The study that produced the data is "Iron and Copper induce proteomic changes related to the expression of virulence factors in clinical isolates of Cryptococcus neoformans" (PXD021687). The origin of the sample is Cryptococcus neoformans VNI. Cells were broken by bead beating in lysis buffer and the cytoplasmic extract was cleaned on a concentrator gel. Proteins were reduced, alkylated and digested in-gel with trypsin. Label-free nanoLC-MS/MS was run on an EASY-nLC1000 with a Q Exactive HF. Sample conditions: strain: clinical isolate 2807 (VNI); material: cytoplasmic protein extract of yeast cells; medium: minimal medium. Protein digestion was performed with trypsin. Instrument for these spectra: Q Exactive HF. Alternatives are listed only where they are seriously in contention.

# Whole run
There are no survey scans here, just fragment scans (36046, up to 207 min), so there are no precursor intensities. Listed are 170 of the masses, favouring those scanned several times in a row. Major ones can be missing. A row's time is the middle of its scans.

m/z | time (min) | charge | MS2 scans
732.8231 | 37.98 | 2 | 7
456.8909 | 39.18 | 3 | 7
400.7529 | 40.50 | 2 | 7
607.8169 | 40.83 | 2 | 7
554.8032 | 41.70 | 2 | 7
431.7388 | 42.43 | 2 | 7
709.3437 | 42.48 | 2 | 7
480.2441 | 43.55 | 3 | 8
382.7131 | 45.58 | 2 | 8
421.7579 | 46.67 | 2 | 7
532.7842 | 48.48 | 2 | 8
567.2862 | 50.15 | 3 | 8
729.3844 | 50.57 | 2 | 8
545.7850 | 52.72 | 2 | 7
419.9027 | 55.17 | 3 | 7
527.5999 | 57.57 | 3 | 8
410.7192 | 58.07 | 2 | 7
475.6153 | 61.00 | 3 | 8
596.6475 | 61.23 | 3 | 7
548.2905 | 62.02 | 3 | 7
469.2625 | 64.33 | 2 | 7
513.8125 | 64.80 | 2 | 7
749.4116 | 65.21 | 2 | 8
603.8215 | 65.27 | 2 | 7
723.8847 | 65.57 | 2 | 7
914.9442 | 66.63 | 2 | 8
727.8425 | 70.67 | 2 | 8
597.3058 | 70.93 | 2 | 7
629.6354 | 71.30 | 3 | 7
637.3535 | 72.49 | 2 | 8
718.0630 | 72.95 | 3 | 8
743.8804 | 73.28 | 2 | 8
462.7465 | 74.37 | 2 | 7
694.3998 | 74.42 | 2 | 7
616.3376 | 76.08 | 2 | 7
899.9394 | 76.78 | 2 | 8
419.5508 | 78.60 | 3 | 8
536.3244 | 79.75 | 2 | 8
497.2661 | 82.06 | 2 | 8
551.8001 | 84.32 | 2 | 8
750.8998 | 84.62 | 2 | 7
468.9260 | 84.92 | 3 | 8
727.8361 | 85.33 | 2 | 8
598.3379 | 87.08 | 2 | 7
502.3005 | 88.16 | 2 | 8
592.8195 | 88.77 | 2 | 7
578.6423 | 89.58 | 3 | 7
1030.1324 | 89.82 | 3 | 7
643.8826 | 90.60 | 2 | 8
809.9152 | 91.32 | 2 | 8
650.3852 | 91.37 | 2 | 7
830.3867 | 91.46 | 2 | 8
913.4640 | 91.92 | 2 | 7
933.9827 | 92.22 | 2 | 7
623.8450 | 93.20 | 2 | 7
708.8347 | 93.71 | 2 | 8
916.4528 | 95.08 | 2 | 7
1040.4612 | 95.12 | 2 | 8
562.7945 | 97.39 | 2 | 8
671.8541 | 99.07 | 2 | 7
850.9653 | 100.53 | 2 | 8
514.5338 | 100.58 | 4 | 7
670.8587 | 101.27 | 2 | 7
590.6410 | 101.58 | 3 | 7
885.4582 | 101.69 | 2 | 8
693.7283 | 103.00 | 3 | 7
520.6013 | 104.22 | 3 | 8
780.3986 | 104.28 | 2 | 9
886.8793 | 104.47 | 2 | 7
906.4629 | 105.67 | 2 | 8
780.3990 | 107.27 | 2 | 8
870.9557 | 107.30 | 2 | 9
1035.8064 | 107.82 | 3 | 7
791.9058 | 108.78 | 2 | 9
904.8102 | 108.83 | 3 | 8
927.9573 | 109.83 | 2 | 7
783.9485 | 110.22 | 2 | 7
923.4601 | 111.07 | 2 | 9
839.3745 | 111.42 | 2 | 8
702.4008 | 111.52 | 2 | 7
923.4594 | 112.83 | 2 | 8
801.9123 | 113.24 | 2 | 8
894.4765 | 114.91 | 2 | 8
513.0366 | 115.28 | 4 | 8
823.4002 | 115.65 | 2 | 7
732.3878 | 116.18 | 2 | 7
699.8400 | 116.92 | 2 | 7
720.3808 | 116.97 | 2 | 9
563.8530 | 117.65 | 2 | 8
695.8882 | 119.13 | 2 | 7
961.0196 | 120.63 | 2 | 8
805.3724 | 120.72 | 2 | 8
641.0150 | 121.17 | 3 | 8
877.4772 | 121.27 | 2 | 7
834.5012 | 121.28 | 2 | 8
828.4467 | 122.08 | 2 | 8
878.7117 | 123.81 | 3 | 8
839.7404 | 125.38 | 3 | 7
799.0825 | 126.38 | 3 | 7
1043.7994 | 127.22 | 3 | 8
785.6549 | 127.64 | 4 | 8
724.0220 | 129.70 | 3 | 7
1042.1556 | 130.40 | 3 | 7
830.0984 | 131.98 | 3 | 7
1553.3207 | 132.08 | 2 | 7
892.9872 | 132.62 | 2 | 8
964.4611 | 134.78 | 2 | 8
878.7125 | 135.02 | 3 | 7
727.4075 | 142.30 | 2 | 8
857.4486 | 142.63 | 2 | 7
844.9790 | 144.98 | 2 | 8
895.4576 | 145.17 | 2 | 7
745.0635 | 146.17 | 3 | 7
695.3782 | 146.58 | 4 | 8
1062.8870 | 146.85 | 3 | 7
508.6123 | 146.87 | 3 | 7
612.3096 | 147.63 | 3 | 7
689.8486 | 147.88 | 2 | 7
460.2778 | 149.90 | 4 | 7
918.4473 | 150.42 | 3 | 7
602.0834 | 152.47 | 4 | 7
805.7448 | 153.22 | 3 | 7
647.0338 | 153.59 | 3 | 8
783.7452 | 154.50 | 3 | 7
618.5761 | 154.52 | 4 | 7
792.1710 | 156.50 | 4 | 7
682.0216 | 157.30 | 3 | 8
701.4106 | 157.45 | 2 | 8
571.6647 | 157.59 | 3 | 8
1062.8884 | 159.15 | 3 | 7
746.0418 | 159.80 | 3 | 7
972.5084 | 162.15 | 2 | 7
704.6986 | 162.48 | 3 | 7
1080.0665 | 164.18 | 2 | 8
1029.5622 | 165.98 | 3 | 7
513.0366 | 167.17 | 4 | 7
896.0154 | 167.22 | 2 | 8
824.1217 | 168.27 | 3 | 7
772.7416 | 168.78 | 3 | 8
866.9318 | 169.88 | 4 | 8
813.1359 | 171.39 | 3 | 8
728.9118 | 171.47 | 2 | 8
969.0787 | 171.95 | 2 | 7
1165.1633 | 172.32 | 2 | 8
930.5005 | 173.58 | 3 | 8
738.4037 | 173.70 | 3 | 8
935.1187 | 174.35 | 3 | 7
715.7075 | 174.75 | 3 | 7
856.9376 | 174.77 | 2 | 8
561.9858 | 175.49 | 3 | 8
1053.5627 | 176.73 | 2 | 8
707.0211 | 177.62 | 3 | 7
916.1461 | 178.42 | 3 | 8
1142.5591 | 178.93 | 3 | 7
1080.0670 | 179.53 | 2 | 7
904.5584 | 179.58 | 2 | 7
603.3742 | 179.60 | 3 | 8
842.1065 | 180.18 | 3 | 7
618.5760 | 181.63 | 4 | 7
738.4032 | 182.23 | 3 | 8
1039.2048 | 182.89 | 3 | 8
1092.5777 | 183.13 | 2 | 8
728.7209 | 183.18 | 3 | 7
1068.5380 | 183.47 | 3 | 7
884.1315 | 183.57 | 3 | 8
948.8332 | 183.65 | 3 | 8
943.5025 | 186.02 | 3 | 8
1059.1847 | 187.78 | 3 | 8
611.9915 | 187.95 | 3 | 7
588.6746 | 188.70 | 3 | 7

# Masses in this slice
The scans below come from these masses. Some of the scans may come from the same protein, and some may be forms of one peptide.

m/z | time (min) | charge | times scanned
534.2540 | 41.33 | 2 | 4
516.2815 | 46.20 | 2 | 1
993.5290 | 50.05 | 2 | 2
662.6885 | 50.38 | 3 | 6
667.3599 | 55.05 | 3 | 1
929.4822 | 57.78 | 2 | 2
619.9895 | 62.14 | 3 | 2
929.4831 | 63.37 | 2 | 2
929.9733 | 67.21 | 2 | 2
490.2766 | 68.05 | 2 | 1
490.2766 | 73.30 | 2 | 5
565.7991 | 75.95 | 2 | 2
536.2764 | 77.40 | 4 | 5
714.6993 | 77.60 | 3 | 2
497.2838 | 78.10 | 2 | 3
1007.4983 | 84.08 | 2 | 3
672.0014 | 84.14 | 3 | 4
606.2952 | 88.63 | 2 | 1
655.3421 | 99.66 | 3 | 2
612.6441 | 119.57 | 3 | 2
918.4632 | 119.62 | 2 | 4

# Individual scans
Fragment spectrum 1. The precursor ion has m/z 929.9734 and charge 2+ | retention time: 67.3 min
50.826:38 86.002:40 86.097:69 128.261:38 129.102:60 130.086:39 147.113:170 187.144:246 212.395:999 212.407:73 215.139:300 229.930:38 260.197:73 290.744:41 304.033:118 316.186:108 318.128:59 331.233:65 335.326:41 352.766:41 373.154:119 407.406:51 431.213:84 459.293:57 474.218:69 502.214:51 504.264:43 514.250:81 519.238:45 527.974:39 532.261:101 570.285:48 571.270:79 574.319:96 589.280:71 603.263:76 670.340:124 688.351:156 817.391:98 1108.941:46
Peaks accounted for: immonium L/I = 86.10, y1-H2O = 129.10, y1-NH3 = 130.09, y1 = 147.11, a2 = 187.14, b2 = 215.14, y2 = 260.20, b3 = 316.19, int TN[+0.9840]T = 318.13, y3 = 331.23, b4 = 431.21, y4 = 459.29, a5 = 504.26, b5-H2O = 514.25, b5 = 532.26, b6-H2O = 571.27, y5 = 574.32, b6 = 589.28, b7-H2O = 670.34, b7 = 688.35, b8 = 817.39
Sequence: TITN[+0.9840]TGVEPGTNVDQAIK, firm

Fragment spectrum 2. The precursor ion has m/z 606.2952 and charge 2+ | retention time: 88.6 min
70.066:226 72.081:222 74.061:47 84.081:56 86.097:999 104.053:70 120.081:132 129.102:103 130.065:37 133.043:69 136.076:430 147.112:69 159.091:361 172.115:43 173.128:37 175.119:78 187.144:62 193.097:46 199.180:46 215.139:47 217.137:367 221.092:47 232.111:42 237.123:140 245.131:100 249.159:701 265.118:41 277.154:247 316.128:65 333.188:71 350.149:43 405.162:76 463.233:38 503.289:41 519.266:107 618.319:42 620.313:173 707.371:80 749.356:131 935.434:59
Peaks accounted for: immonium T = 74.06, immonium L/I = 86.10, immonium Y = 136.08, immonium W = 159.09, y1 = 175.12, a2 = 249.16, b2 = 277.15, int WE = 316.13, y3 = 333.19, int YW = 350.15, b3 = 463.23, y4 = 519.27, y5 = 620.31, y6 = 749.36, y7 = 935.43
Sequence: LYWETWSAR, firm

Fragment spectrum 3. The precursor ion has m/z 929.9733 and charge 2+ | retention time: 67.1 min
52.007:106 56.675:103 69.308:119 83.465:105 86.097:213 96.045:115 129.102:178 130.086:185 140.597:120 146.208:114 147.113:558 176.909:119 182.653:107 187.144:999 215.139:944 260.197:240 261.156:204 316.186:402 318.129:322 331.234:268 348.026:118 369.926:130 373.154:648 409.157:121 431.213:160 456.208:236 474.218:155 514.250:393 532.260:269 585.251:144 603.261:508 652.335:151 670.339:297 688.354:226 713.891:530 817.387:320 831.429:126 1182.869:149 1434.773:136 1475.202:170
Same precursor as scan 1 and at about the same time. Recurring here: scan 1's b3, b4, b5, b7, b8, y1, y2 and y3.
Peaks accounted for: immonium L/I = 86.10, y1-H2O = 129.10, y1-NH3 = 130.09, y1 = 147.11, a2 = 187.14, b2 = 215.14, y2 = 260.20, b3 = 316.19, int TN[+0.9840]T = 318.13, y3 = 331.23, b4 = 431.21, b5-H2O = 514.25, b5 = 532.26, b7-H2O = 670.34, b7 = 688.35, b8 = 817.39
Sequence: TITN[+0.9840]TGVEPGTNVDQAIK, firm

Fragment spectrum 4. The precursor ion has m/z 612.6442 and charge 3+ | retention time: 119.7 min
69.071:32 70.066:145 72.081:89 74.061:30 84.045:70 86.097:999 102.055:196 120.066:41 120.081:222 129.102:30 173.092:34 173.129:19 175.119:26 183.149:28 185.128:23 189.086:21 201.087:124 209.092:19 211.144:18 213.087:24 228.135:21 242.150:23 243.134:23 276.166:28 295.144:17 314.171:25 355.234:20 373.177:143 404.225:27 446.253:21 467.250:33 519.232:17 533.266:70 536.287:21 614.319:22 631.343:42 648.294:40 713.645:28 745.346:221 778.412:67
Peaks accounted for: immonium P = 70.07, immonium T = 74.06, immonium E-H2O = 84.05, immonium L/I = 86.10, immonium E = 102.06, immonium F = 120.08, int AE-CO = 173.09, y1 = 175.12, int IA = 185.13, int AE = 201.09, int PD = 213.09, b2 = 242.15, int LE = 243.13, y2 = 276.17, int FF = 295.14, int IAE = 314.17, b3 = 355.23, y6 2+ = 373.18, y3 = 404.23, b4-NH3 = 467.25, y4 = 533.27, b5-NH3 = 614.32, b5 = 631.34, y5 = 648.29, y6 = 745.35, b6 = 778.41
Sequence: QLLEFFIAEPDEQTR, firm

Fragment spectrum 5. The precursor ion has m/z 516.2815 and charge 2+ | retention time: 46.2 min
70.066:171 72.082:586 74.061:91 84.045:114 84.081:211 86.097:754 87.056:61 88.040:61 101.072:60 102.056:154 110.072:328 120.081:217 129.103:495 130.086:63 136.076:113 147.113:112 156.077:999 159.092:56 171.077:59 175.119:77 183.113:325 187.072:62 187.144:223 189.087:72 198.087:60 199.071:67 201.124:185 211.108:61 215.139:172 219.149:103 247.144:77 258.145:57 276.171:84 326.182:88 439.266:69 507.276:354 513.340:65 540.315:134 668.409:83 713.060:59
Peaks accounted for: immonium T = 74.06, immonium E-H2O = 84.05, immonium K-NH3 = 84.08, immonium L/I = 86.10, a1 = 102.06, immonium H = 110.07, immonium F = 120.08, y1 = 156.08, int TL-CO = 187.14, a2 = 189.09, b2-H2O = 199.07, int TL = 215.14, int FK = 276.17, y3 = 326.18, y4 = 439.27, p-H2O 2+ = 507.28, y5 = 540.32, y6 = 668.41
Sequence: ESFKTLGIH, good

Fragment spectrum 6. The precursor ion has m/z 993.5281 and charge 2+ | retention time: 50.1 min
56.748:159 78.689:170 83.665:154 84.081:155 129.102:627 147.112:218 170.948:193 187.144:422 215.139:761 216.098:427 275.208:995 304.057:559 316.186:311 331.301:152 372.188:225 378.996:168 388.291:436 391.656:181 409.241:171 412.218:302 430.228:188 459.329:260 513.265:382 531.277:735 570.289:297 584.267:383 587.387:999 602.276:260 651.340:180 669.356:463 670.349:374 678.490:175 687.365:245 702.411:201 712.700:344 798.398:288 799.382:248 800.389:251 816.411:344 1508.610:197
Against scan 1, this peptide measures about 127.11 Da heavier. Recurring here: that scan's b2, b3 and y1.
Peaks accounted for: immonium K-NH3 = 84.08, y1-H2O = 129.10, y1 = 147.11, a2 = 187.14, b2 = 215.14, int TN = 216.10, y2 = 275.21, b3 = 316.19, int NTGV = 372.19, y3 = 388.29, b4-H2O = 412.22, b4 = 430.23, y4 = 459.33, b5-H2O = 513.27, b5 = 531.28, b6-H2O = 570.29, int PGTNVD = 584.27, y5 = 587.39, b7-H2O = 669.36, b7 = 687.37, y6 = 702.41, b8-H2O = 798.40, b8-NH3 = 799.38, b8-NH3 13C = 800.39, b8 = 816.41
Sequence: TITNTGVEPGTNVDQAIKK, firm

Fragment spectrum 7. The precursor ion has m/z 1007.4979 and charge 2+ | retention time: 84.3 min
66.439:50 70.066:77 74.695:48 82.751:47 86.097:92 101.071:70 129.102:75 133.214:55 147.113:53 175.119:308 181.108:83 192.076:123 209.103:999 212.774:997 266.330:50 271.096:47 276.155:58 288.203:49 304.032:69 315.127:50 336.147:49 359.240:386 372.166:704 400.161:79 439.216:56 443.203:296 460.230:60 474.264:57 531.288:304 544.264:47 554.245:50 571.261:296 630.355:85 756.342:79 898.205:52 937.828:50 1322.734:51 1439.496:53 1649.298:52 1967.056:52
Peaks accounted for: immonium L/I = 86.10, immonium Q = 101.07, y1 = 175.12, a2 = 181.11, b2 = 209.10, y2 = 288.20, y3 = 359.24, b3 = 372.17, b4 = 443.20, y4 = 474.26, y5 = 531.29, b5 = 571.26, y6 = 630.36, b7 = 756.34
Sequence: AHYAQGQQLWNSVGDALR, firm

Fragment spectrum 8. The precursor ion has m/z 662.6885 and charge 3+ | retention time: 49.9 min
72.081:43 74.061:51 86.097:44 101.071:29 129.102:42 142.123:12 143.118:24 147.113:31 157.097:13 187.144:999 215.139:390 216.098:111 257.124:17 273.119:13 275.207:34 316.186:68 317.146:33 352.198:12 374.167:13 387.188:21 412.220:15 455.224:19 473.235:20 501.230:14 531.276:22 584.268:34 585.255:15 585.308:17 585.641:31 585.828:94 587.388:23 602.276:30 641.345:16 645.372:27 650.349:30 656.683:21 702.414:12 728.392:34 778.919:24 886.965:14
The same neutral mass as scan 6, at another charge and at about the same time. Recurring here: that scan's b2, b3, b5, y1, y2, y5 and y6.
Peaks accounted for: immonium V = 72.08, y1 2+ = 74.06, immonium L/I = 86.10, immonium Q = 101.07, y1-H2O = 129.10, y1 = 147.11, int GV = 157.10, a2 = 187.14, b2 = 215.14, int TN = 216.10, int NTG = 273.12, y2 = 275.21, b3 = 316.19, int TNT = 317.15, int TNTG = 374.17, int TGVE = 387.19, b4-H2O = 412.22, b5 = 531.28, int PGTNVD = 584.27, y11 2+ = 585.83, y5 = 587.39, y12-H2O 2+ = 641.35, y12 2+ = 650.35, p-H2O 3+ = 656.68, y6 = 702.41, y14 2+ = 728.39, y15 2+ = 778.92
Sequence: TITNTGVEPGTNVDQAIKK, firm

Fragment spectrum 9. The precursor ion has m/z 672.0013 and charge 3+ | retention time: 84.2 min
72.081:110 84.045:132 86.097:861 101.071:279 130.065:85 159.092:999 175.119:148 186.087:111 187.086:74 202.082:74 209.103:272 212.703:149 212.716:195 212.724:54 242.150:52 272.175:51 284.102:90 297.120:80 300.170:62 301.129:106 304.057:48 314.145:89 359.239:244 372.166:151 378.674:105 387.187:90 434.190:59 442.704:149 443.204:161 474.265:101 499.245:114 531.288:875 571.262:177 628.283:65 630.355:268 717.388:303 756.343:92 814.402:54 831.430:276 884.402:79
Same neutral mass as scan 7, at another charge and at about the same time. Recurring here: scan 7's b4, b5, b7, y1, y3, y4, y5 and y6.
Peaks accounted for: immonium V = 72.08, immonium Q-NH3 = 84.05, immonium L/I = 86.10, immonium Q = 101.07, immonium W = 159.09, y1 = 175.12, int QG = 186.09, int NS = 202.08, b2 = 209.10, int QL = 242.15, int LW-CO = 272.18, int LW = 300.17, int HY = 301.13, int QGQ = 314.15, y3 = 359.24, b3 = 372.17, b7 2+ = 378.67, b8-NH3 2+ = 434.19, b8 2+ = 442.70, b4 = 443.20, y4 = 474.27, b9 2+ = 499.25, y5 = 531.29, b5 = 571.26, b6 = 628.28, y6 = 630.36, y7 = 717.39, b7 = 756.34, y8-NH3 = 814.40, y8 = 831.43, b8 = 884.40
Sequence: AHYAQGQQLWNSVGDALR, firm

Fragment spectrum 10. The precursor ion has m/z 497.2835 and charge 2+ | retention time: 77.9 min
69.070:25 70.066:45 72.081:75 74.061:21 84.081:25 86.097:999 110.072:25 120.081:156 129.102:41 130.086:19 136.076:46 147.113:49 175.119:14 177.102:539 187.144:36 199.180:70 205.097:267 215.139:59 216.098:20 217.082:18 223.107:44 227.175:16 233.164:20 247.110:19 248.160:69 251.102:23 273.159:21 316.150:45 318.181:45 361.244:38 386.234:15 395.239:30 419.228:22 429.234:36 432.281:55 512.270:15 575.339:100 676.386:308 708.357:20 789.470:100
Peaks accounted for: immonium T = 74.06, immonium K-NH3 = 84.08, immonium L/I = 86.10, immonium F = 120.08, y1-H2O = 129.10, y1-NH3 = 130.09, y1 = 147.11, a2 = 177.10, int IT-CO = 187.14, b2 = 205.10, int IT = 215.14, y2 = 248.16, int TE[+14.0157]A = 316.15, b3 = 318.18, y3 = 361.24, y7-H2O 2+ = 386.23, y7 2+ = 395.24, b4 = 419.23, int ITE[+14.0157]A = 429.23, y4 = 432.28, y5 = 575.34, y6 = 676.39, y7 = 789.47
Sequence: GFITE[+14.0157]ALTK, good

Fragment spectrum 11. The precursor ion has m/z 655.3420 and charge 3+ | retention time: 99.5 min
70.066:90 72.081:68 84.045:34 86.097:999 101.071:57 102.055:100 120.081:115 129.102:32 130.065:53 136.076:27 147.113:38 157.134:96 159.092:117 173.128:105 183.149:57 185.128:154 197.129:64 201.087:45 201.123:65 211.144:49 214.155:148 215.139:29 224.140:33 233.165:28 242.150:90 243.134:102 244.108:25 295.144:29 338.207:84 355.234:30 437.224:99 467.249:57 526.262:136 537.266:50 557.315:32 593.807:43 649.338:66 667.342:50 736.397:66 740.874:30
Compared with scan 4, the neutral mass is about 128.09 Da heavier. Recurring here: scan 4's b2 and b3. Shifted by that mass, divided by the ion's charge: that scan's y6 2+ to 437.22 (y7 2+ here).
Peaks accounted for: immonium P = 70.07, immonium E-H2O = 84.05, immonium L/I = 86.10, a1 = 101.07, immonium E = 102.06, immonium F = 120.08, y1-H2O = 129.10, y1 = 147.11, int IA-CO = 157.13, int IA = 185.13, int AE = 201.09, a2 = 214.16, int LE-CO = 215.14, b2-H2O = 224.14, b2 = 242.15, int LE = 243.13, int FF = 295.14, b3-NH3 = 338.21, b3 = 355.23, y7 2+ = 437.22, b4-NH3 = 467.25, y9 2+ = 537.27, y10 2+ = 593.81, p-H2O 3+ = 649.34, y11 2+ = 667.34, y12 2+ = 740.87
Sequence: QLLEFFIAEPDEQTRK, firm

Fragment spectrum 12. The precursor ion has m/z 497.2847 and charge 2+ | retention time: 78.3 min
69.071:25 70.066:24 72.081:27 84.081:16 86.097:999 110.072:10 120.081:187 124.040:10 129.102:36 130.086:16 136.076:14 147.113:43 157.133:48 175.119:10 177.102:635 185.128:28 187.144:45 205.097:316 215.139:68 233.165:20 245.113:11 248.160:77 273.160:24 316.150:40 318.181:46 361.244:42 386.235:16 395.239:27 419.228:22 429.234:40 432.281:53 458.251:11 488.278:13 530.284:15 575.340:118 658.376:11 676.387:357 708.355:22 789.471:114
Same precursor as scan 10 and at about the same time. Recurring here: that scan's y1, y2, y3, y4, y5, y6, y7 and y7 2+.
Peaks accounted for: immonium K-NH3 = 84.08, immonium L/I = 86.10, immonium F = 120.08, y1-H2O = 129.10, y1-NH3 = 130.09, y1 = 147.11, int AL-CO = 157.13, a2 = 177.10, int AL = 185.13, int IT-CO = 187.14, b2 = 205.10, int IT = 215.14, int TE[+14.0157] = 245.11, y2 = 248.16, int TE[+14.0157]A = 316.15, b3 = 318.18, y3 = 361.24, y7-H2O 2+ = 386.24, y7 2+ = 395.24, b4 = 419.23, int ITE[+14.0157]A = 429.23, y4 = 432.28, p-H2O 2+ = 488.28, y5 = 575.34, y6-H2O = 658.38, y6 = 676.39, y7 = 789.47
Sequence: GFITE[+14.0157]ALTK, good

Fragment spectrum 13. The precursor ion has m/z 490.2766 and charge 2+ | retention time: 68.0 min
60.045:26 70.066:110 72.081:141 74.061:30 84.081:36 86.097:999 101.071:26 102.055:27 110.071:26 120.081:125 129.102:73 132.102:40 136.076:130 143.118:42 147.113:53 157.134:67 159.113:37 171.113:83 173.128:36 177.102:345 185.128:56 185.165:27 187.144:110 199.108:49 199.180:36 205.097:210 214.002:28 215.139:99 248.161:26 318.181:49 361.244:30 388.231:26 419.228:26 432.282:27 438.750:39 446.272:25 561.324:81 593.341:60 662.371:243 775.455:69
Against scan 10, the neutral mass is about 14.01 Da lighter. The peaks in common include scan 10's b2, b3, b4, y1, y2, y3 and y4. Moved by the same mass, divided by the ion's charge: that scan's y5 to 561.32, y6 to 662.37, y7 to 775.46, y7 2+ to 388.23.
Peaks accounted for: immonium T = 74.06, immonium K-NH3 = 84.08, immonium L/I = 86.10, immonium E = 102.06, immonium F = 120.08, y1-H2O = 129.10, y1 = 147.11, int AL-CO = 157.13, a2 = 177.10, int AL = 185.13, int IT-CO = 187.14, b2 = 205.10, int IT = 215.14, y2 = 248.16, b3 = 318.18, y3 = 361.24, y7 2+ = 388.23, b4 = 419.23, y4 = 432.28, y5 = 561.32, y6 = 662.37, y7 = 775.46
Sequence: GFITEALTK, firm

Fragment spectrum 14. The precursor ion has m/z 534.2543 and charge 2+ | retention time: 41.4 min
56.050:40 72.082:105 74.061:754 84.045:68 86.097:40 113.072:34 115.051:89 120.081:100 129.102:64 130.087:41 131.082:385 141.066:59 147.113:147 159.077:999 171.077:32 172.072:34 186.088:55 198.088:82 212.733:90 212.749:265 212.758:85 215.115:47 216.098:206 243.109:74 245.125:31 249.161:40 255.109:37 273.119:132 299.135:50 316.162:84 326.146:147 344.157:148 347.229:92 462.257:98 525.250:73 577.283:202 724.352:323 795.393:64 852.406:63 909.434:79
Peaks accounted for: a1 = 74.06, immonium L/I = 86.10, int GG = 115.05, immonium F = 120.08, y1-H2O = 129.10, y1-NH3 = 130.09, a2 = 131.08, b2-H2O = 141.07, y1 = 147.11, b2 = 159.08, int GGG = 172.07, int GGA = 186.09, b3-H2O = 198.09, b3 = 216.10, int GGGA = 243.11, a4 = 245.13, b4-H2O = 255.11, b4 = 273.12, a5 = 316.16, b5-H2O = 326.15, b5 = 344.16, y3 = 347.23, y4 = 462.26, p-H2O 2+ = 525.25, y5 = 577.28, y6 = 724.35, y7 = 795.39, y8 = 852.41, y9 = 909.43
Sequence: TGGGAFDDSIK, firm

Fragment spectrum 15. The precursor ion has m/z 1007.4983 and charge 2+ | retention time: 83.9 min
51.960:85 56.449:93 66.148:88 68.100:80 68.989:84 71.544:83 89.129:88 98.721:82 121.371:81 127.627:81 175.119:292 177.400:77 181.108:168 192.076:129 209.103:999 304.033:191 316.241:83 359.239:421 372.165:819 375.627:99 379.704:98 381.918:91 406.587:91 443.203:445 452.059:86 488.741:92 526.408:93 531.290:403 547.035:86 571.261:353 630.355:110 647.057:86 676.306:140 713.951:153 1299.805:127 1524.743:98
Same neutral mass as scan 9, at another charge and at about the same time. Recurring here: scan 9's b2, b3, b4, b5, y1, y3, y5 and y6.
Peaks accounted for: y1 = 175.12, a2 = 181.11, b2 = 209.10, y3 = 359.24, b3 = 372.17, b4 = 443.20, y5 = 531.29, b5 = 571.26, y6 = 630.36
Sequence: AHYAQGQQLWNSVGDALR, good

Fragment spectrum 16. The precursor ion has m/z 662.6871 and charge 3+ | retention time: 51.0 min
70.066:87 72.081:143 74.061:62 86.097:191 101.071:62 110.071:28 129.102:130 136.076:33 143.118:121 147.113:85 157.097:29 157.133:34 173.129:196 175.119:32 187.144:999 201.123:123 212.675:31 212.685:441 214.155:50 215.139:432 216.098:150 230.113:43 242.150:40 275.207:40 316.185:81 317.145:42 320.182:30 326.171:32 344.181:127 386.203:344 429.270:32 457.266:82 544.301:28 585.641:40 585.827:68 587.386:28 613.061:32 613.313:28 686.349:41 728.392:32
Same neutral mass as scan 6, in a different charge state. Recurring here: scan 6's b2, b3, y1, y2 and y5.
Peaks accounted for: immonium P = 70.07, immonium V = 72.08, y1 2+ = 74.06, immonium L/I = 86.10, immonium Q = 101.07, y1-H2O = 129.10, y1 = 147.11, int GV = 157.10, a2 = 187.14, b2 = 215.14, int TN = 216.10, y2 = 275.21, b3 = 316.19, int TNT = 317.15, int VEP = 326.17, y11 2+ = 585.83, y5 = 587.39, y14 2+ = 728.39
Sequence: TITNTGVEPGTNVDQAIKK, good

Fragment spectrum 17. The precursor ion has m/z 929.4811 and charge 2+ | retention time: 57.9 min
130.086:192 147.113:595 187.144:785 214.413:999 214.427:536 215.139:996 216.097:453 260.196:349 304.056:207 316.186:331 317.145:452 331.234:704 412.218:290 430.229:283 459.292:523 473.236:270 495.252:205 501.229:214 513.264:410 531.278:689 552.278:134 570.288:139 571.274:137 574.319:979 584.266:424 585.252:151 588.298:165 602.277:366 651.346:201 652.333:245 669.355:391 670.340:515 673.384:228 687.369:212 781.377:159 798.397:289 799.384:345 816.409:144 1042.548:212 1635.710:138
Compared with scan 3, this peptide measures about 0.98 Da lighter. Recurring here: scan 3's b2, b3, y1, y2 and y3. Shifted by that mass: that scan's b4 to 430.23, b5 to 531.28, b7 to 687.37, b8 to 816.41.
Peaks accounted for: y1-NH3 = 130.09, y1 = 147.11, a2 = 187.14, b2 = 215.14, int TN = 216.10, y2 = 260.20, b3 = 316.19, int TNT = 317.15, y3 = 331.23, b4-H2O = 412.22, b4 = 430.23, y4 = 459.29, b5-H2O = 513.26, b5 = 531.28, b6-H2O = 570.29, b6-NH3 = 571.27, y5 = 574.32, int PGTNVD = 584.27, b6 = 588.30, b7-H2O = 669.36, b7-NH3 = 670.34, y6 = 673.38, b7 = 687.37, b8-H2O = 798.40, b8-NH3 = 799.38, b8 = 816.41, y10 = 1042.55
Sequence: TITNTGVEPGTNVDQAIK, firm

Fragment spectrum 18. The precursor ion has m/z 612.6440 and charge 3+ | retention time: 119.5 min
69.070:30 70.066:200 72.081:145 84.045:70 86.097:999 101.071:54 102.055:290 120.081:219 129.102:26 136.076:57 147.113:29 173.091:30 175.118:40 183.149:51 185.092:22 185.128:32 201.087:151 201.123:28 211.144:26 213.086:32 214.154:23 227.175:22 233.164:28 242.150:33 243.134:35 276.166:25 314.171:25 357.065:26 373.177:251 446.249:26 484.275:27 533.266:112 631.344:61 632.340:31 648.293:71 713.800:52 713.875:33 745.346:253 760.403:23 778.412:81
Same precursor as scan 4 and at about the same time. The peaks in common include that scan's b5, b6, y1, y2, y4, y5, y6 and y6 2+.
Peaks accounted for: immonium P = 70.07, immonium E-H2O = 84.05, immonium L/I = 86.10, a1 = 101.07, immonium E = 102.06, immonium F = 120.08, int AE-CO = 173.09, y1 = 175.12, int PD-CO = 185.09, int IA = 185.13, int AE = 201.09, int PD = 213.09, a2 = 214.15, int LL = 227.18, b2 = 242.15, int LE = 243.13, y2 = 276.17, int IAE = 314.17, y6 2+ = 373.18, b4 = 484.28, y4 = 533.27, b5 = 631.34, y5 = 648.29, y6 = 745.35, b6-H2O = 760.40, b6 = 778.41
Sequence: QLLEFFIAEPDEQTR, firm

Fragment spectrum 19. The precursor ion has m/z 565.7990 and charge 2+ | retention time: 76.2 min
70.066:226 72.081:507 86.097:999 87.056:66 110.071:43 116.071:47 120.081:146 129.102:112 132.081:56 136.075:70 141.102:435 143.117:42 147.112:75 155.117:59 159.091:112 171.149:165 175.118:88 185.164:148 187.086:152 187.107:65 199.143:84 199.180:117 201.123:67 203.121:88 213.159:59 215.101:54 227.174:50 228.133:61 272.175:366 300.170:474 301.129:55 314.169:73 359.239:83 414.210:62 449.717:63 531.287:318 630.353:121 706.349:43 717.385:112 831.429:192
Compared with scan 7, the neutral mass is about 883.40 Da lighter. Shared peaks include that scan's y1, y3, y5 and y6.
Peaks accounted for: immonium V = 72.08, immonium L/I = 86.10, immonium N = 87.06, immonium W = 159.09, y1 = 175.12, int SV = 187.11, a2 = 272.18, b2 = 300.17, int WN = 301.13, y3 = 359.24, b3 = 414.21, y5 = 531.29, y6 = 630.35, y7 = 717.39, y8 = 831.43
Sequence: LWNSVGDALR, firm

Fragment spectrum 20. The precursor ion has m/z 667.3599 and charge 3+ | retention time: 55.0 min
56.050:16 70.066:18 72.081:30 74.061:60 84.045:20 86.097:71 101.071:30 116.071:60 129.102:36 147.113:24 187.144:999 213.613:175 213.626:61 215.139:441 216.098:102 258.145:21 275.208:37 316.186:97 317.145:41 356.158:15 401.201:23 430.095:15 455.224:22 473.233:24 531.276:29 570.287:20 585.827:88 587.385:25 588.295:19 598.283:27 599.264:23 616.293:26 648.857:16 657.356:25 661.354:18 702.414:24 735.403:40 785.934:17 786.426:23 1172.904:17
Compared with scan 8, this peptide measures about 14.01 Da heavier. Recurring here: that scan's b3, b5, y1, y1 2+, y2, y5, y6 and y11 2+. Shifted by that mass, divided by the ion's charge: that scan's y12 2+ to 657.36, y14 2+ to 735.40, y15 2+ to 785.93.
Peaks accounted for: immonium P = 70.07, immonium V = 72.08, y1 2+ = 74.06, immonium Q-NH3 = 84.05, immonium L/I = 86.10, immonium Q = 101.07, y1-H2O = 129.10, y1 = 147.11, a2 = 187.14, b2 = 215.14, int TN = 216.10, int TGV = 258.15, y2 = 275.21, b3 = 316.19, int TNT = 317.15, int TGVE[+14.0157] = 401.20, b5 = 531.28, b6-H2O = 570.29, y11 2+ = 585.83, y5 = 587.39, b6 = 588.30, y12 2+ = 657.36, p-H2O 3+ = 661.35, y6 = 702.41, y14 2+ = 735.40, y15 2+ = 785.93
Sequence: TITNTGVE[+14.0157]PGTNVDQAIKK, good

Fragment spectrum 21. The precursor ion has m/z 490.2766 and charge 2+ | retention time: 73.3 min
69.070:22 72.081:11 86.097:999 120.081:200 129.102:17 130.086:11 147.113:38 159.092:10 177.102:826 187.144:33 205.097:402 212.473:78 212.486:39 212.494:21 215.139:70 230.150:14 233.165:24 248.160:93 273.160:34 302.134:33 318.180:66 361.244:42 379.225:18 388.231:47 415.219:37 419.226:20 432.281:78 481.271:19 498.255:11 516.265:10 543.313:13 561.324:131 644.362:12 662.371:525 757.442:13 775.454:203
Same precursor as scan 13, but 5 min later. Recurring here: that scan's y1, y2, y3, y4, y5, y6, y7 and y7 2+.
Peaks accounted for: immonium L/I = 86.10, immonium F = 120.08, y1-H2O = 129.10, y1-NH3 = 130.09, y1 = 147.11, a2 = 177.10, int IT-CO = 187.14, b2 = 205.10, int IT = 215.14, y2-H2O = 230.15, y2 = 248.16, int TEA = 302.13, b3 = 318.18, y3 = 361.24, y7-H2O 2+ = 379.23, y7 2+ = 388.23, int ITEA = 415.22, b4 = 419.23, y4 = 432.28, p-H2O 2+ = 481.27, y5-H2O = 543.31, y5 = 561.32, y6-H2O = 644.36, y6 = 662.37, y7-H2O = 757.44, y7 = 775.45
Sequence: GFITEALTK, firm

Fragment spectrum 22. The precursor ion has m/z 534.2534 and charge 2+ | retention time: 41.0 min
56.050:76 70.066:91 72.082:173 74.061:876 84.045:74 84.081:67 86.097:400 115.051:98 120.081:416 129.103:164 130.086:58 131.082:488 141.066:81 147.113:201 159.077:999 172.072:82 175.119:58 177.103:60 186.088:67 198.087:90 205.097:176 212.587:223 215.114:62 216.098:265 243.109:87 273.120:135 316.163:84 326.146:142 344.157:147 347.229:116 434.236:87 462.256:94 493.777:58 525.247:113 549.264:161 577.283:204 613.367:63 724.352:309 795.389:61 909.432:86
Same precursor as scan 14 and at about the same time. The peaks in common include that scan's b5, y1, y3, y4, y5, y6, y7 and y9.
Peaks accounted for: a1 = 74.06, immonium K-NH3 = 84.08, immonium L/I = 86.10, int GG = 115.05, immonium F = 120.08, y1-H2O = 129.10, y1-NH3 = 130.09, a2 = 131.08, b2-H2O = 141.07, y1 = 147.11, b2 = 159.08, int GGG = 172.07, int GGA = 186.09, b3-H2O = 198.09, b3 = 216.10, int GGGA = 243.11, b4 = 273.12, a5 = 316.16, b5-H2O = 326.15, b5 = 344.16, y3 = 347.23, y4 = 462.26, p-H2O 2+ = 525.25, y5 = 577.28, y6 = 724.35, y7 = 795.39, y9 = 909.43
Sequence: TGGGAFDDSIK, firm

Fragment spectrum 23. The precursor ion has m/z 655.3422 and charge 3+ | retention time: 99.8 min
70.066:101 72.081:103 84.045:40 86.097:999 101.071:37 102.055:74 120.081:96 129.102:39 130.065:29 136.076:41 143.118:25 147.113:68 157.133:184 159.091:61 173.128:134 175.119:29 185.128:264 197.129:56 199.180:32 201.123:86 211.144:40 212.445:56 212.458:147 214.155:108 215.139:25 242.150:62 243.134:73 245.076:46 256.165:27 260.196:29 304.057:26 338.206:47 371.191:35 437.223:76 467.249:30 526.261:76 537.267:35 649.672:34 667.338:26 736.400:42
The same precursor as scan 11 and at about the same time. Shared peaks include that scan's b2, y1, y7 2+, y9 2+ and y11 2+.
Peaks accounted for: immonium P = 70.07, immonium E-H2O = 84.05, immonium L/I = 86.10, a1 = 101.07, immonium E = 102.06, immonium F = 120.08, y1-H2O = 129.10, y1 = 147.11, int IA-CO = 157.13, int IA = 185.13, a2 = 214.16, int LE-CO = 215.14, b2 = 242.15, int LE = 243.13, int DE = 245.08, b3-NH3 = 338.21, y7 2+ = 437.22, b4-NH3 = 467.25, y9 2+ = 537.27, p-NH3 3+ = 649.67, y11 2+ = 667.34
Sequence: QLLEFFIAEPDEQTRK, good

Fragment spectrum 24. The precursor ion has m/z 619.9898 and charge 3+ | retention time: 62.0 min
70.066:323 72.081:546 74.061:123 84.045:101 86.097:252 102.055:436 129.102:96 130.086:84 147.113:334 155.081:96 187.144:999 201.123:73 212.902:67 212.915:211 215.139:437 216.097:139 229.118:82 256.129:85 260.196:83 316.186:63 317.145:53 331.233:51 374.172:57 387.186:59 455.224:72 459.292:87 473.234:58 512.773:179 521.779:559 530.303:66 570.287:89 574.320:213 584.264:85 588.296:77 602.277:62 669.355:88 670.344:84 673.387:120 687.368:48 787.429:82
The same neutral mass as scan 17, at another charge, but 4 min later. The peaks in common include that scan's b6, b7, y1, y2, y3, y4, y5 and y6.
Peaks accounted for: immonium P = 70.07, immonium V = 72.08, y1 2+ = 74.06, immonium E-H2O = 84.05, immonium L/I = 86.10, immonium E = 102.06, y1-H2O = 129.10, y1-NH3 = 130.09, y1 = 147.11, int PG = 155.08, a2 = 187.14, int VE-CO = 201.12, b2 = 215.14, int TN = 216.10, int VE = 229.12, int PGT = 256.13, y2 = 260.20, b3 = 316.19, int TNT = 317.15, y3 = 331.23, int TGVE = 387.19, y4 = 459.29, y10-H2O 2+ = 512.77, y10 2+ = 521.78, b6-H2O = 570.29, y5 = 574.32, int PGTNVD = 584.26, b6 = 588.30, b7-H2O = 669.36, b7-NH3 = 670.34, y6 = 673.39, b7 = 687.37, y7 = 787.43
Sequence: TITNTGVEPGTNVDQAIK, firm

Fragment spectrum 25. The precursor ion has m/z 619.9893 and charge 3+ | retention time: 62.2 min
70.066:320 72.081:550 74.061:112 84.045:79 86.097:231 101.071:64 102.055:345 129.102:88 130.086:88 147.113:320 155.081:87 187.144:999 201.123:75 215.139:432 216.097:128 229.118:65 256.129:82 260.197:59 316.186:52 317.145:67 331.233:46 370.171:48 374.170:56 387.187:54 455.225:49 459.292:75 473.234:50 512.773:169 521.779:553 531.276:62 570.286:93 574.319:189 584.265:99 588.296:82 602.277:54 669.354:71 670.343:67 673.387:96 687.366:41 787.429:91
The same precursor as scan 24 and at about the same time. Recurring here: scan 24's y1 2+, y2, y3, y4, y5, y6, y7 and y10 2+.
Peaks accounted for: immonium P = 70.07, immonium V = 72.08, y1 2+ = 74.06, immonium E-H2O = 84.05, immonium L/I = 86.10, immonium Q = 101.07, immonium E = 102.06, y1-H2O = 129.10, y1-NH3 = 130.09, y1 = 147.11, int PG = 155.08, a2 = 187.14, int VE-CO = 201.12, b2 = 215.14, int TN = 216.10, int VE = 229.12, int PGT = 256.13, y2 = 260.20, b3 = 316.19, int TNT = 317.15, y3 = 331.23, int PGTN = 370.17, int TGVE = 387.19, y4 = 459.29, y10-H2O 2+ = 512.77, y10 2+ = 521.78, b5 = 531.28, b6-H2O = 570.29, y5 = 574.32, int PGTNVD = 584.27, b6 = 588.30, b7-H2O = 669.35, b7-NH3 = 670.34, y6 = 673.39, b7 = 687.37, y7 = 787.43
Sequence: TITNTGVEPGTNVDQAIK, firm

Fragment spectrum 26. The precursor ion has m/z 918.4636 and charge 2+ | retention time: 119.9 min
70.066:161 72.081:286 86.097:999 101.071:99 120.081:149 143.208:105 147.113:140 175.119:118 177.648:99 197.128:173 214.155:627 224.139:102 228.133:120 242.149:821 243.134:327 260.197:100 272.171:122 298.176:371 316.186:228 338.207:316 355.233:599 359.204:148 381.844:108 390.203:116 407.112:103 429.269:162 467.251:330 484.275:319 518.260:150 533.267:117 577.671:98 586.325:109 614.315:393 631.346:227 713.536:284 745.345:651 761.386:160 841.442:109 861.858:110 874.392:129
The same neutral mass as scan 4, at another charge and at about the same time. The peaks in common include that scan's b2, b3, b5, y1, y4 and y6.
Peaks accounted for: immonium P = 70.07, immonium L/I = 86.10, a1 = 101.07, immonium F = 120.08, y1 = 175.12, a2 = 214.16, b2-H2O = 224.14, b2 = 242.15, int LE = 243.13, b3-NH3 = 338.21, b3 = 355.23, int LEF = 390.20, b4-NH3 = 467.25, b4 = 484.28, y4 = 533.27, b5-NH3 = 614.32, b5 = 631.35, y6 = 745.35, b6-NH3 = 761.39, y7 = 874.39
Sequence: QLLEFFIAEPDEQTR, firm

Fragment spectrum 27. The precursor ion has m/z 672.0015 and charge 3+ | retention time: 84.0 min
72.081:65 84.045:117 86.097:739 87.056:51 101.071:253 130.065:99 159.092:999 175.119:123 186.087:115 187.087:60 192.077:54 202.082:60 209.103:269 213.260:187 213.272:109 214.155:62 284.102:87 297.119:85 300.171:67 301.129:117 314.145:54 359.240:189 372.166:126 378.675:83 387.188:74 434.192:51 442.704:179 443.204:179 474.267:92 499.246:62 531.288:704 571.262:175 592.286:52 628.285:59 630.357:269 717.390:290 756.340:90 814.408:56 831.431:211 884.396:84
Same precursor as scan 9 and at about the same time. Shared peaks include that scan's b9 2+, y1, y3, y4, y5, y6, y7 and y8.
Peaks accounted for: immonium V = 72.08, immonium Q-NH3 = 84.05, immonium L/I = 86.10, immonium N = 87.06, immonium Q = 101.07, immonium W = 159.09, y1 = 175.12, int QG = 186.09, int NS = 202.08, b2 = 209.10, int LW = 300.17, int HY = 301.13, int QGQ = 314.15, y3 = 359.24, b3 = 372.17, b7 2+ = 378.68, b8-NH3 2+ = 434.19, b8 2+ = 442.70, b4 = 443.20, y4 = 474.27, b9 2+ = 499.25, y5 = 531.29, b5 = 571.26, b10 2+ = 592.29, b6 = 628.29, y6 = 630.36, y7 = 717.39, b7 = 756.34, y8-NH3 = 814.41, y8 = 831.43, b8 = 884.40
Sequence: AHYAQGQQLWNSVGDALR, firm

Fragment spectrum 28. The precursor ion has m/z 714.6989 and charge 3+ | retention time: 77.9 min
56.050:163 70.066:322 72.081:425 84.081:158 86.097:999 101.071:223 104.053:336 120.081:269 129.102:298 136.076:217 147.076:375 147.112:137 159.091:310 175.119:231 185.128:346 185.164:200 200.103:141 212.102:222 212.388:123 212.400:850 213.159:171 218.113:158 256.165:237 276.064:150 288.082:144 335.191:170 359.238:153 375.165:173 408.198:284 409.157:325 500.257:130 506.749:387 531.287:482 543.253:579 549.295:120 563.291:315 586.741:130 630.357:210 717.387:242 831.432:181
Relative to scan 27, the neutral mass is about 128.09 Da heavier. Recurring here: scan 27's y1, y3, y5, y6, y7 and y8. Shifted by that mass, divided by the ion's charge: scan 27's b3 to 500.26 (b4 here), b8 2+ to 506.75 (b9 2+ here), b9 2+ to 563.29 (b10 2+ here).
Peaks accounted for: immonium V = 72.08, immonium K-NH3 = 84.08, immonium L/I = 86.10, immonium Q = 101.07, immonium Y = 136.08, immonium W = 159.09, y1 = 175.12, y3 = 359.24, b4 = 500.26, b9 2+ = 506.75, y5 = 531.29, b10 2+ = 563.29, y6 = 630.36, y7 = 717.39, y8 = 831.43
Sequence: KAHYAQGQQLWNSVGDALR, firm

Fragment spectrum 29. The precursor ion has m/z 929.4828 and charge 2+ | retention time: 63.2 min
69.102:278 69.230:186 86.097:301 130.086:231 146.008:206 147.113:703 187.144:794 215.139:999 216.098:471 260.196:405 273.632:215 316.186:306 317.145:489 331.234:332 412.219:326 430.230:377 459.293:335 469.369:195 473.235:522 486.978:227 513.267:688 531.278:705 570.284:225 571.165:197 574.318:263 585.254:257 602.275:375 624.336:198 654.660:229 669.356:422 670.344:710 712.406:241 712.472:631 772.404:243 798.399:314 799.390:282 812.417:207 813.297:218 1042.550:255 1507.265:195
The same precursor as scan 17, but 5 min later. Recurring here: scan 17's b4, b5, y1, y2, y3, y4, y5 and y10.
Peaks accounted for: immonium L/I = 86.10, y1-NH3 = 130.09, y1 = 147.11, a2 = 187.14, b2 = 215.14, int TN = 216.10, y2 = 260.20, b3 = 316.19, int TNT = 317.15, y3 = 331.23, b4-H2O = 412.22, b4 = 430.23, y4 = 459.29, b5-H2O = 513.27, b5 = 531.28, b6-H2O = 570.28, y5 = 574.32, b7-H2O = 669.36, b7-NH3 = 670.34, b8-H2O = 798.40, b8-NH3 = 799.39, y10 = 1042.55
Sequence: TITNTGVEPGTNVDQAIK, firm

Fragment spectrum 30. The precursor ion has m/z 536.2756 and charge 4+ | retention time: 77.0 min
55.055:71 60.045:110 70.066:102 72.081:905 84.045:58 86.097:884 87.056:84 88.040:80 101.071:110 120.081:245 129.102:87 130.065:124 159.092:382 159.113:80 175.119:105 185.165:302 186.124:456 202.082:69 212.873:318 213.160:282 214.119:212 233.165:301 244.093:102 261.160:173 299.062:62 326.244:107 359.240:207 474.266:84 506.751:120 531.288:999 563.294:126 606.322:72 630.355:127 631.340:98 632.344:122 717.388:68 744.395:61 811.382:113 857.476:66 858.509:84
The same neutral mass as scan 28, in a different charge state. Recurring here: scan 28's b9 2+, b10 2+, y1, y3, y5, y6 and y7.
Peaks accounted for: immonium S = 60.05, immonium V = 72.08, immonium Q-NH3 = 84.05, immonium L/I = 86.10, immonium N = 87.06, immonium D = 88.04, immonium Q = 101.07, immonium W = 159.09, y1 = 175.12, int NS = 202.08, int GDA = 244.09, y3 = 359.24, y4 = 474.27, b9 2+ = 506.75, y5 = 531.29, b10 2+ = 563.29, y6 = 630.36, y7 = 717.39
Sequence: KAHYAQGQQLWNSVGDALR, good

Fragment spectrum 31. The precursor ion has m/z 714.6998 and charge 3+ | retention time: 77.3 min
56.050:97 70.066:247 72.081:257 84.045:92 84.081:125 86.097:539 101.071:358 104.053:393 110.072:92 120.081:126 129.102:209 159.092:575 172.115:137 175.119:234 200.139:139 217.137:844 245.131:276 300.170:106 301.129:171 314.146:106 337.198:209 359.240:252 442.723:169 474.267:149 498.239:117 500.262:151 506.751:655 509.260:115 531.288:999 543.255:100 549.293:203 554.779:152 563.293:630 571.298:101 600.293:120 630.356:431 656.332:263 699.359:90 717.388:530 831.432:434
Same precursor as scan 28. The peaks in common include that scan's b9 2+, b10 2+, y1, y3, y5, y6, y7 and y8.
Peaks accounted for: immonium V = 72.08, immonium Q-NH3 = 84.05, immonium K-NH3 = 84.08, immonium L/I = 86.10, immonium Q = 101.07, immonium H = 110.07, immonium W = 159.09, y1 = 175.12, b2 = 200.14, int LW = 300.17, int HY = 301.13, int QGQ = 314.15, b3 = 337.20, y3 = 359.24, b8 2+ = 442.72, y4 = 474.27, b9-NH3 2+ = 498.24, b4 = 500.26, b9 2+ = 506.75, y9 2+ = 509.26, y5 = 531.29, b10-NH3 2+ = 554.78, b10 2+ = 563.29, b5 = 571.30, y6 = 630.36, b11 2+ = 656.33, b6 = 699.36, y7 = 717.39, y8 = 831.43
Sequence: KAHYAQGQQLWNSVGDALR, firm

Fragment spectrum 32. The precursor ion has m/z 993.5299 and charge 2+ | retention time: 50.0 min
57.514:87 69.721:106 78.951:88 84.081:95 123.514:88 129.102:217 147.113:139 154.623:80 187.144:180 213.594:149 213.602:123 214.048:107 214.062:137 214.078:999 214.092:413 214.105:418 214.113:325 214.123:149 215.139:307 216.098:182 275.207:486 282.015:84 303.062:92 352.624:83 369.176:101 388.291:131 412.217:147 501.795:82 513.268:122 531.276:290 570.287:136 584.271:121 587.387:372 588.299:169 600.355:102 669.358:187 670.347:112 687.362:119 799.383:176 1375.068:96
The same neutral mass as scan 8, in a different charge state and at about the same time. The peaks in common include that scan's b2, b5, y1, y2 and y5.
Peaks accounted for: immonium K-NH3 = 84.08, y1-H2O = 129.10, y1 = 147.11, a2 = 187.14, b2 = 215.14, int TN = 216.10, y2 = 275.21, y3 = 388.29, b4-H2O = 412.22, b5-H2O = 513.27, b5 = 531.28, b6-H2O = 570.29, int PGTNVD = 584.27, y5 = 587.39, b6 = 588.30, b7-H2O = 669.36, b7 = 687.36, b8-NH3 = 799.38
Sequence: TITNTGVEPGTNVDQAIKK, good

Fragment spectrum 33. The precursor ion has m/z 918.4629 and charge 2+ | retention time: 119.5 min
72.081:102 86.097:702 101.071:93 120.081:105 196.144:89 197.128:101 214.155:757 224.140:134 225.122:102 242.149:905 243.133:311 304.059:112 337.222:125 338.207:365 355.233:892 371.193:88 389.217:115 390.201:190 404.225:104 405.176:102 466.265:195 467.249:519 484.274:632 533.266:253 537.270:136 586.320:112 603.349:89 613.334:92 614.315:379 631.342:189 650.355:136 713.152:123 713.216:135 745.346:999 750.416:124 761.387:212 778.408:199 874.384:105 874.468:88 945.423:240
The same neutral mass as scan 4, in a different charge state and at about the same time. Shared peaks include scan 4's b2, b3, b5, b6, y3, y4 and y6.
Peaks accounted for: immonium L/I = 86.10, a1 = 101.07, immonium F = 120.08, a2 = 214.16, b2-H2O = 224.14, b2-NH3 = 225.12, b2 = 242.15, int LE = 243.13, b3-H2O = 337.22, b3-NH3 = 338.21, b3 = 355.23, int LEF = 390.20, y3 = 404.23, b4-H2O = 466.27, b4-NH3 = 467.25, b4 = 484.27, y4 = 533.27, int LEFF = 537.27, a5 = 603.35, b5-H2O = 613.33, b5-NH3 = 614.32, b5 = 631.34, y6 = 745.35, a6 = 750.42, b6-NH3 = 761.39, b6 = 778.41, y7 = 874.38, b7-NH3 = 874.47, y8 = 945.42
Sequence: QLLEFFIAEPDEQTR, firm

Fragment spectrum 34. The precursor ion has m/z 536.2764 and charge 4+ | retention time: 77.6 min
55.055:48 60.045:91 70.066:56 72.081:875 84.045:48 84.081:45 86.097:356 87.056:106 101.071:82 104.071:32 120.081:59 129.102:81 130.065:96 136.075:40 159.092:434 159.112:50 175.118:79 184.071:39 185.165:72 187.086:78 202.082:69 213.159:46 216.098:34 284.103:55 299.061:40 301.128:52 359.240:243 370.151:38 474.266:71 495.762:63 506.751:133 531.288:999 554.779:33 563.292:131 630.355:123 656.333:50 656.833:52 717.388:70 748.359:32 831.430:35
Same neutral mass as scan 31, at another charge and at about the same time. Shared peaks include scan 31's b11 2+, y1, y3, y4, y5, y6, y7 and y8.
Peaks accounted for: immonium S = 60.05, immonium V = 72.08, immonium Q-NH3 = 84.05, immonium K-NH3 = 84.08, immonium L/I = 86.10, immonium N = 87.06, immonium Q = 101.07, immonium Y = 136.08, immonium W = 159.09, y1 = 175.12, int NS-H2O = 184.07, int NS = 202.08, int HY = 301.13, y3 = 359.24, y4 = 474.27, b9 2+ = 506.75, y5 = 531.29, b10-NH3 2+ = 554.78, b10 2+ = 563.29, y6 = 630.36, b11 2+ = 656.33, b11 2+ 13C = 656.83, y7 = 717.39, b13-NH3 2+ = 748.36, y8 = 831.43
Sequence: KAHYAQGQQLWNSVGDALR, firm

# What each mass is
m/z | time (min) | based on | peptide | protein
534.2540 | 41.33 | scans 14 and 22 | TGGGAFDDSIK | GST N-terminal domain-containing protein (J9VG04)
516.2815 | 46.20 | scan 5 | ESFKTLGIH | GST N-terminal domain-containing protein (J9VG04)
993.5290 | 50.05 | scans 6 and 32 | TITNTGVEPGTNVDQAIKK | GST N-terminal domain-containing protein (J9VG04)
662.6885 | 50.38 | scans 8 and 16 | TITNTGVEPGTNVDQAIKK | GST N-terminal domain-containing protein (J9VG04)
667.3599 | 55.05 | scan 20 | TITNTGVE[+14.0157]PGTNVDQAIKK | GST N-terminal domain-containing protein (J9VG04)
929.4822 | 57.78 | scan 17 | TITNTGVEPGTNVDQAIK | GST N-terminal domain-containing protein (J9VG04)
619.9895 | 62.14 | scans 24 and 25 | TITNTGVEPGTNVDQAIK | GST N-terminal domain-containing protein (J9VG04)
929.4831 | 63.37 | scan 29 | TITNTGVEPGTNVDQAIK | GST N-terminal domain-containing protein (J9VG04)
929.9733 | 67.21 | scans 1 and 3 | TITN[+0.9840]TGVEPGTNVDQAIK | GST N-terminal domain-containing protein (J9VG04)
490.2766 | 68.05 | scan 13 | GFITEALTK | GST N-terminal domain-containing protein (J9VG04)
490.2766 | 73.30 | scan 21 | GFITEALTK | GST N-terminal domain-containing protein (J9VG04)
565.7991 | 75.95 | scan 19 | LWNSVGDALR | GST N-terminal domain-containing protein (J9VG04)
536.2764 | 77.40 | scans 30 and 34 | KAHYAQGQQLWNSVGDALR | GST N-terminal domain-containing protein (J9VG04)
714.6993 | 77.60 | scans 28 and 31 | KAHYAQGQQLWNSVGDALR | GST N-terminal domain-containing protein (J9VG04)
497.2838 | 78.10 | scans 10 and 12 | GFITE[+14.0157]ALTK | GST N-terminal domain-containing protein (J9VG04)
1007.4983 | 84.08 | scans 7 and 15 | AHYAQGQQLWNSVGDALR | GST N-terminal domain-containing protein (J9VG04)
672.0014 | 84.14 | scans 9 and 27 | AHYAQGQQLWNSVGDALR | GST N-terminal domain-containing protein (J9VG04)
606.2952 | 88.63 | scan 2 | LYWETWSAR | GST N-terminal domain-containing protein (J9VG04)
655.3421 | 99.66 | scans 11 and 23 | QLLEFFIAEPDEQTRK | GST N-terminal domain-containing protein (J9VG04)
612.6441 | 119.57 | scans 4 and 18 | QLLEFFIAEPDEQTR | GST N-terminal domain-containing protein (J9VG04)
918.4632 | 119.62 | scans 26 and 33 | QLLEFFIAEPDEQTR | GST N-terminal domain-containing protein (J9VG04)

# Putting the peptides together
- Scans 1, 2, 3, 4, 5, 6, 7, 8, 9, 10, 11, 12, 13, 14, 15, 16, 17, 18, 19, 20, 21, 22, 23, 24, 25, 26, 27, 28, 29, 30, 31, 32, 33 and 34: 11 peptides of GST N-terminal domain-containing protein (CNAG_00139, J9VG04). These scans cover residues 166-208, 234-252 and 257-285 of its 285 residues.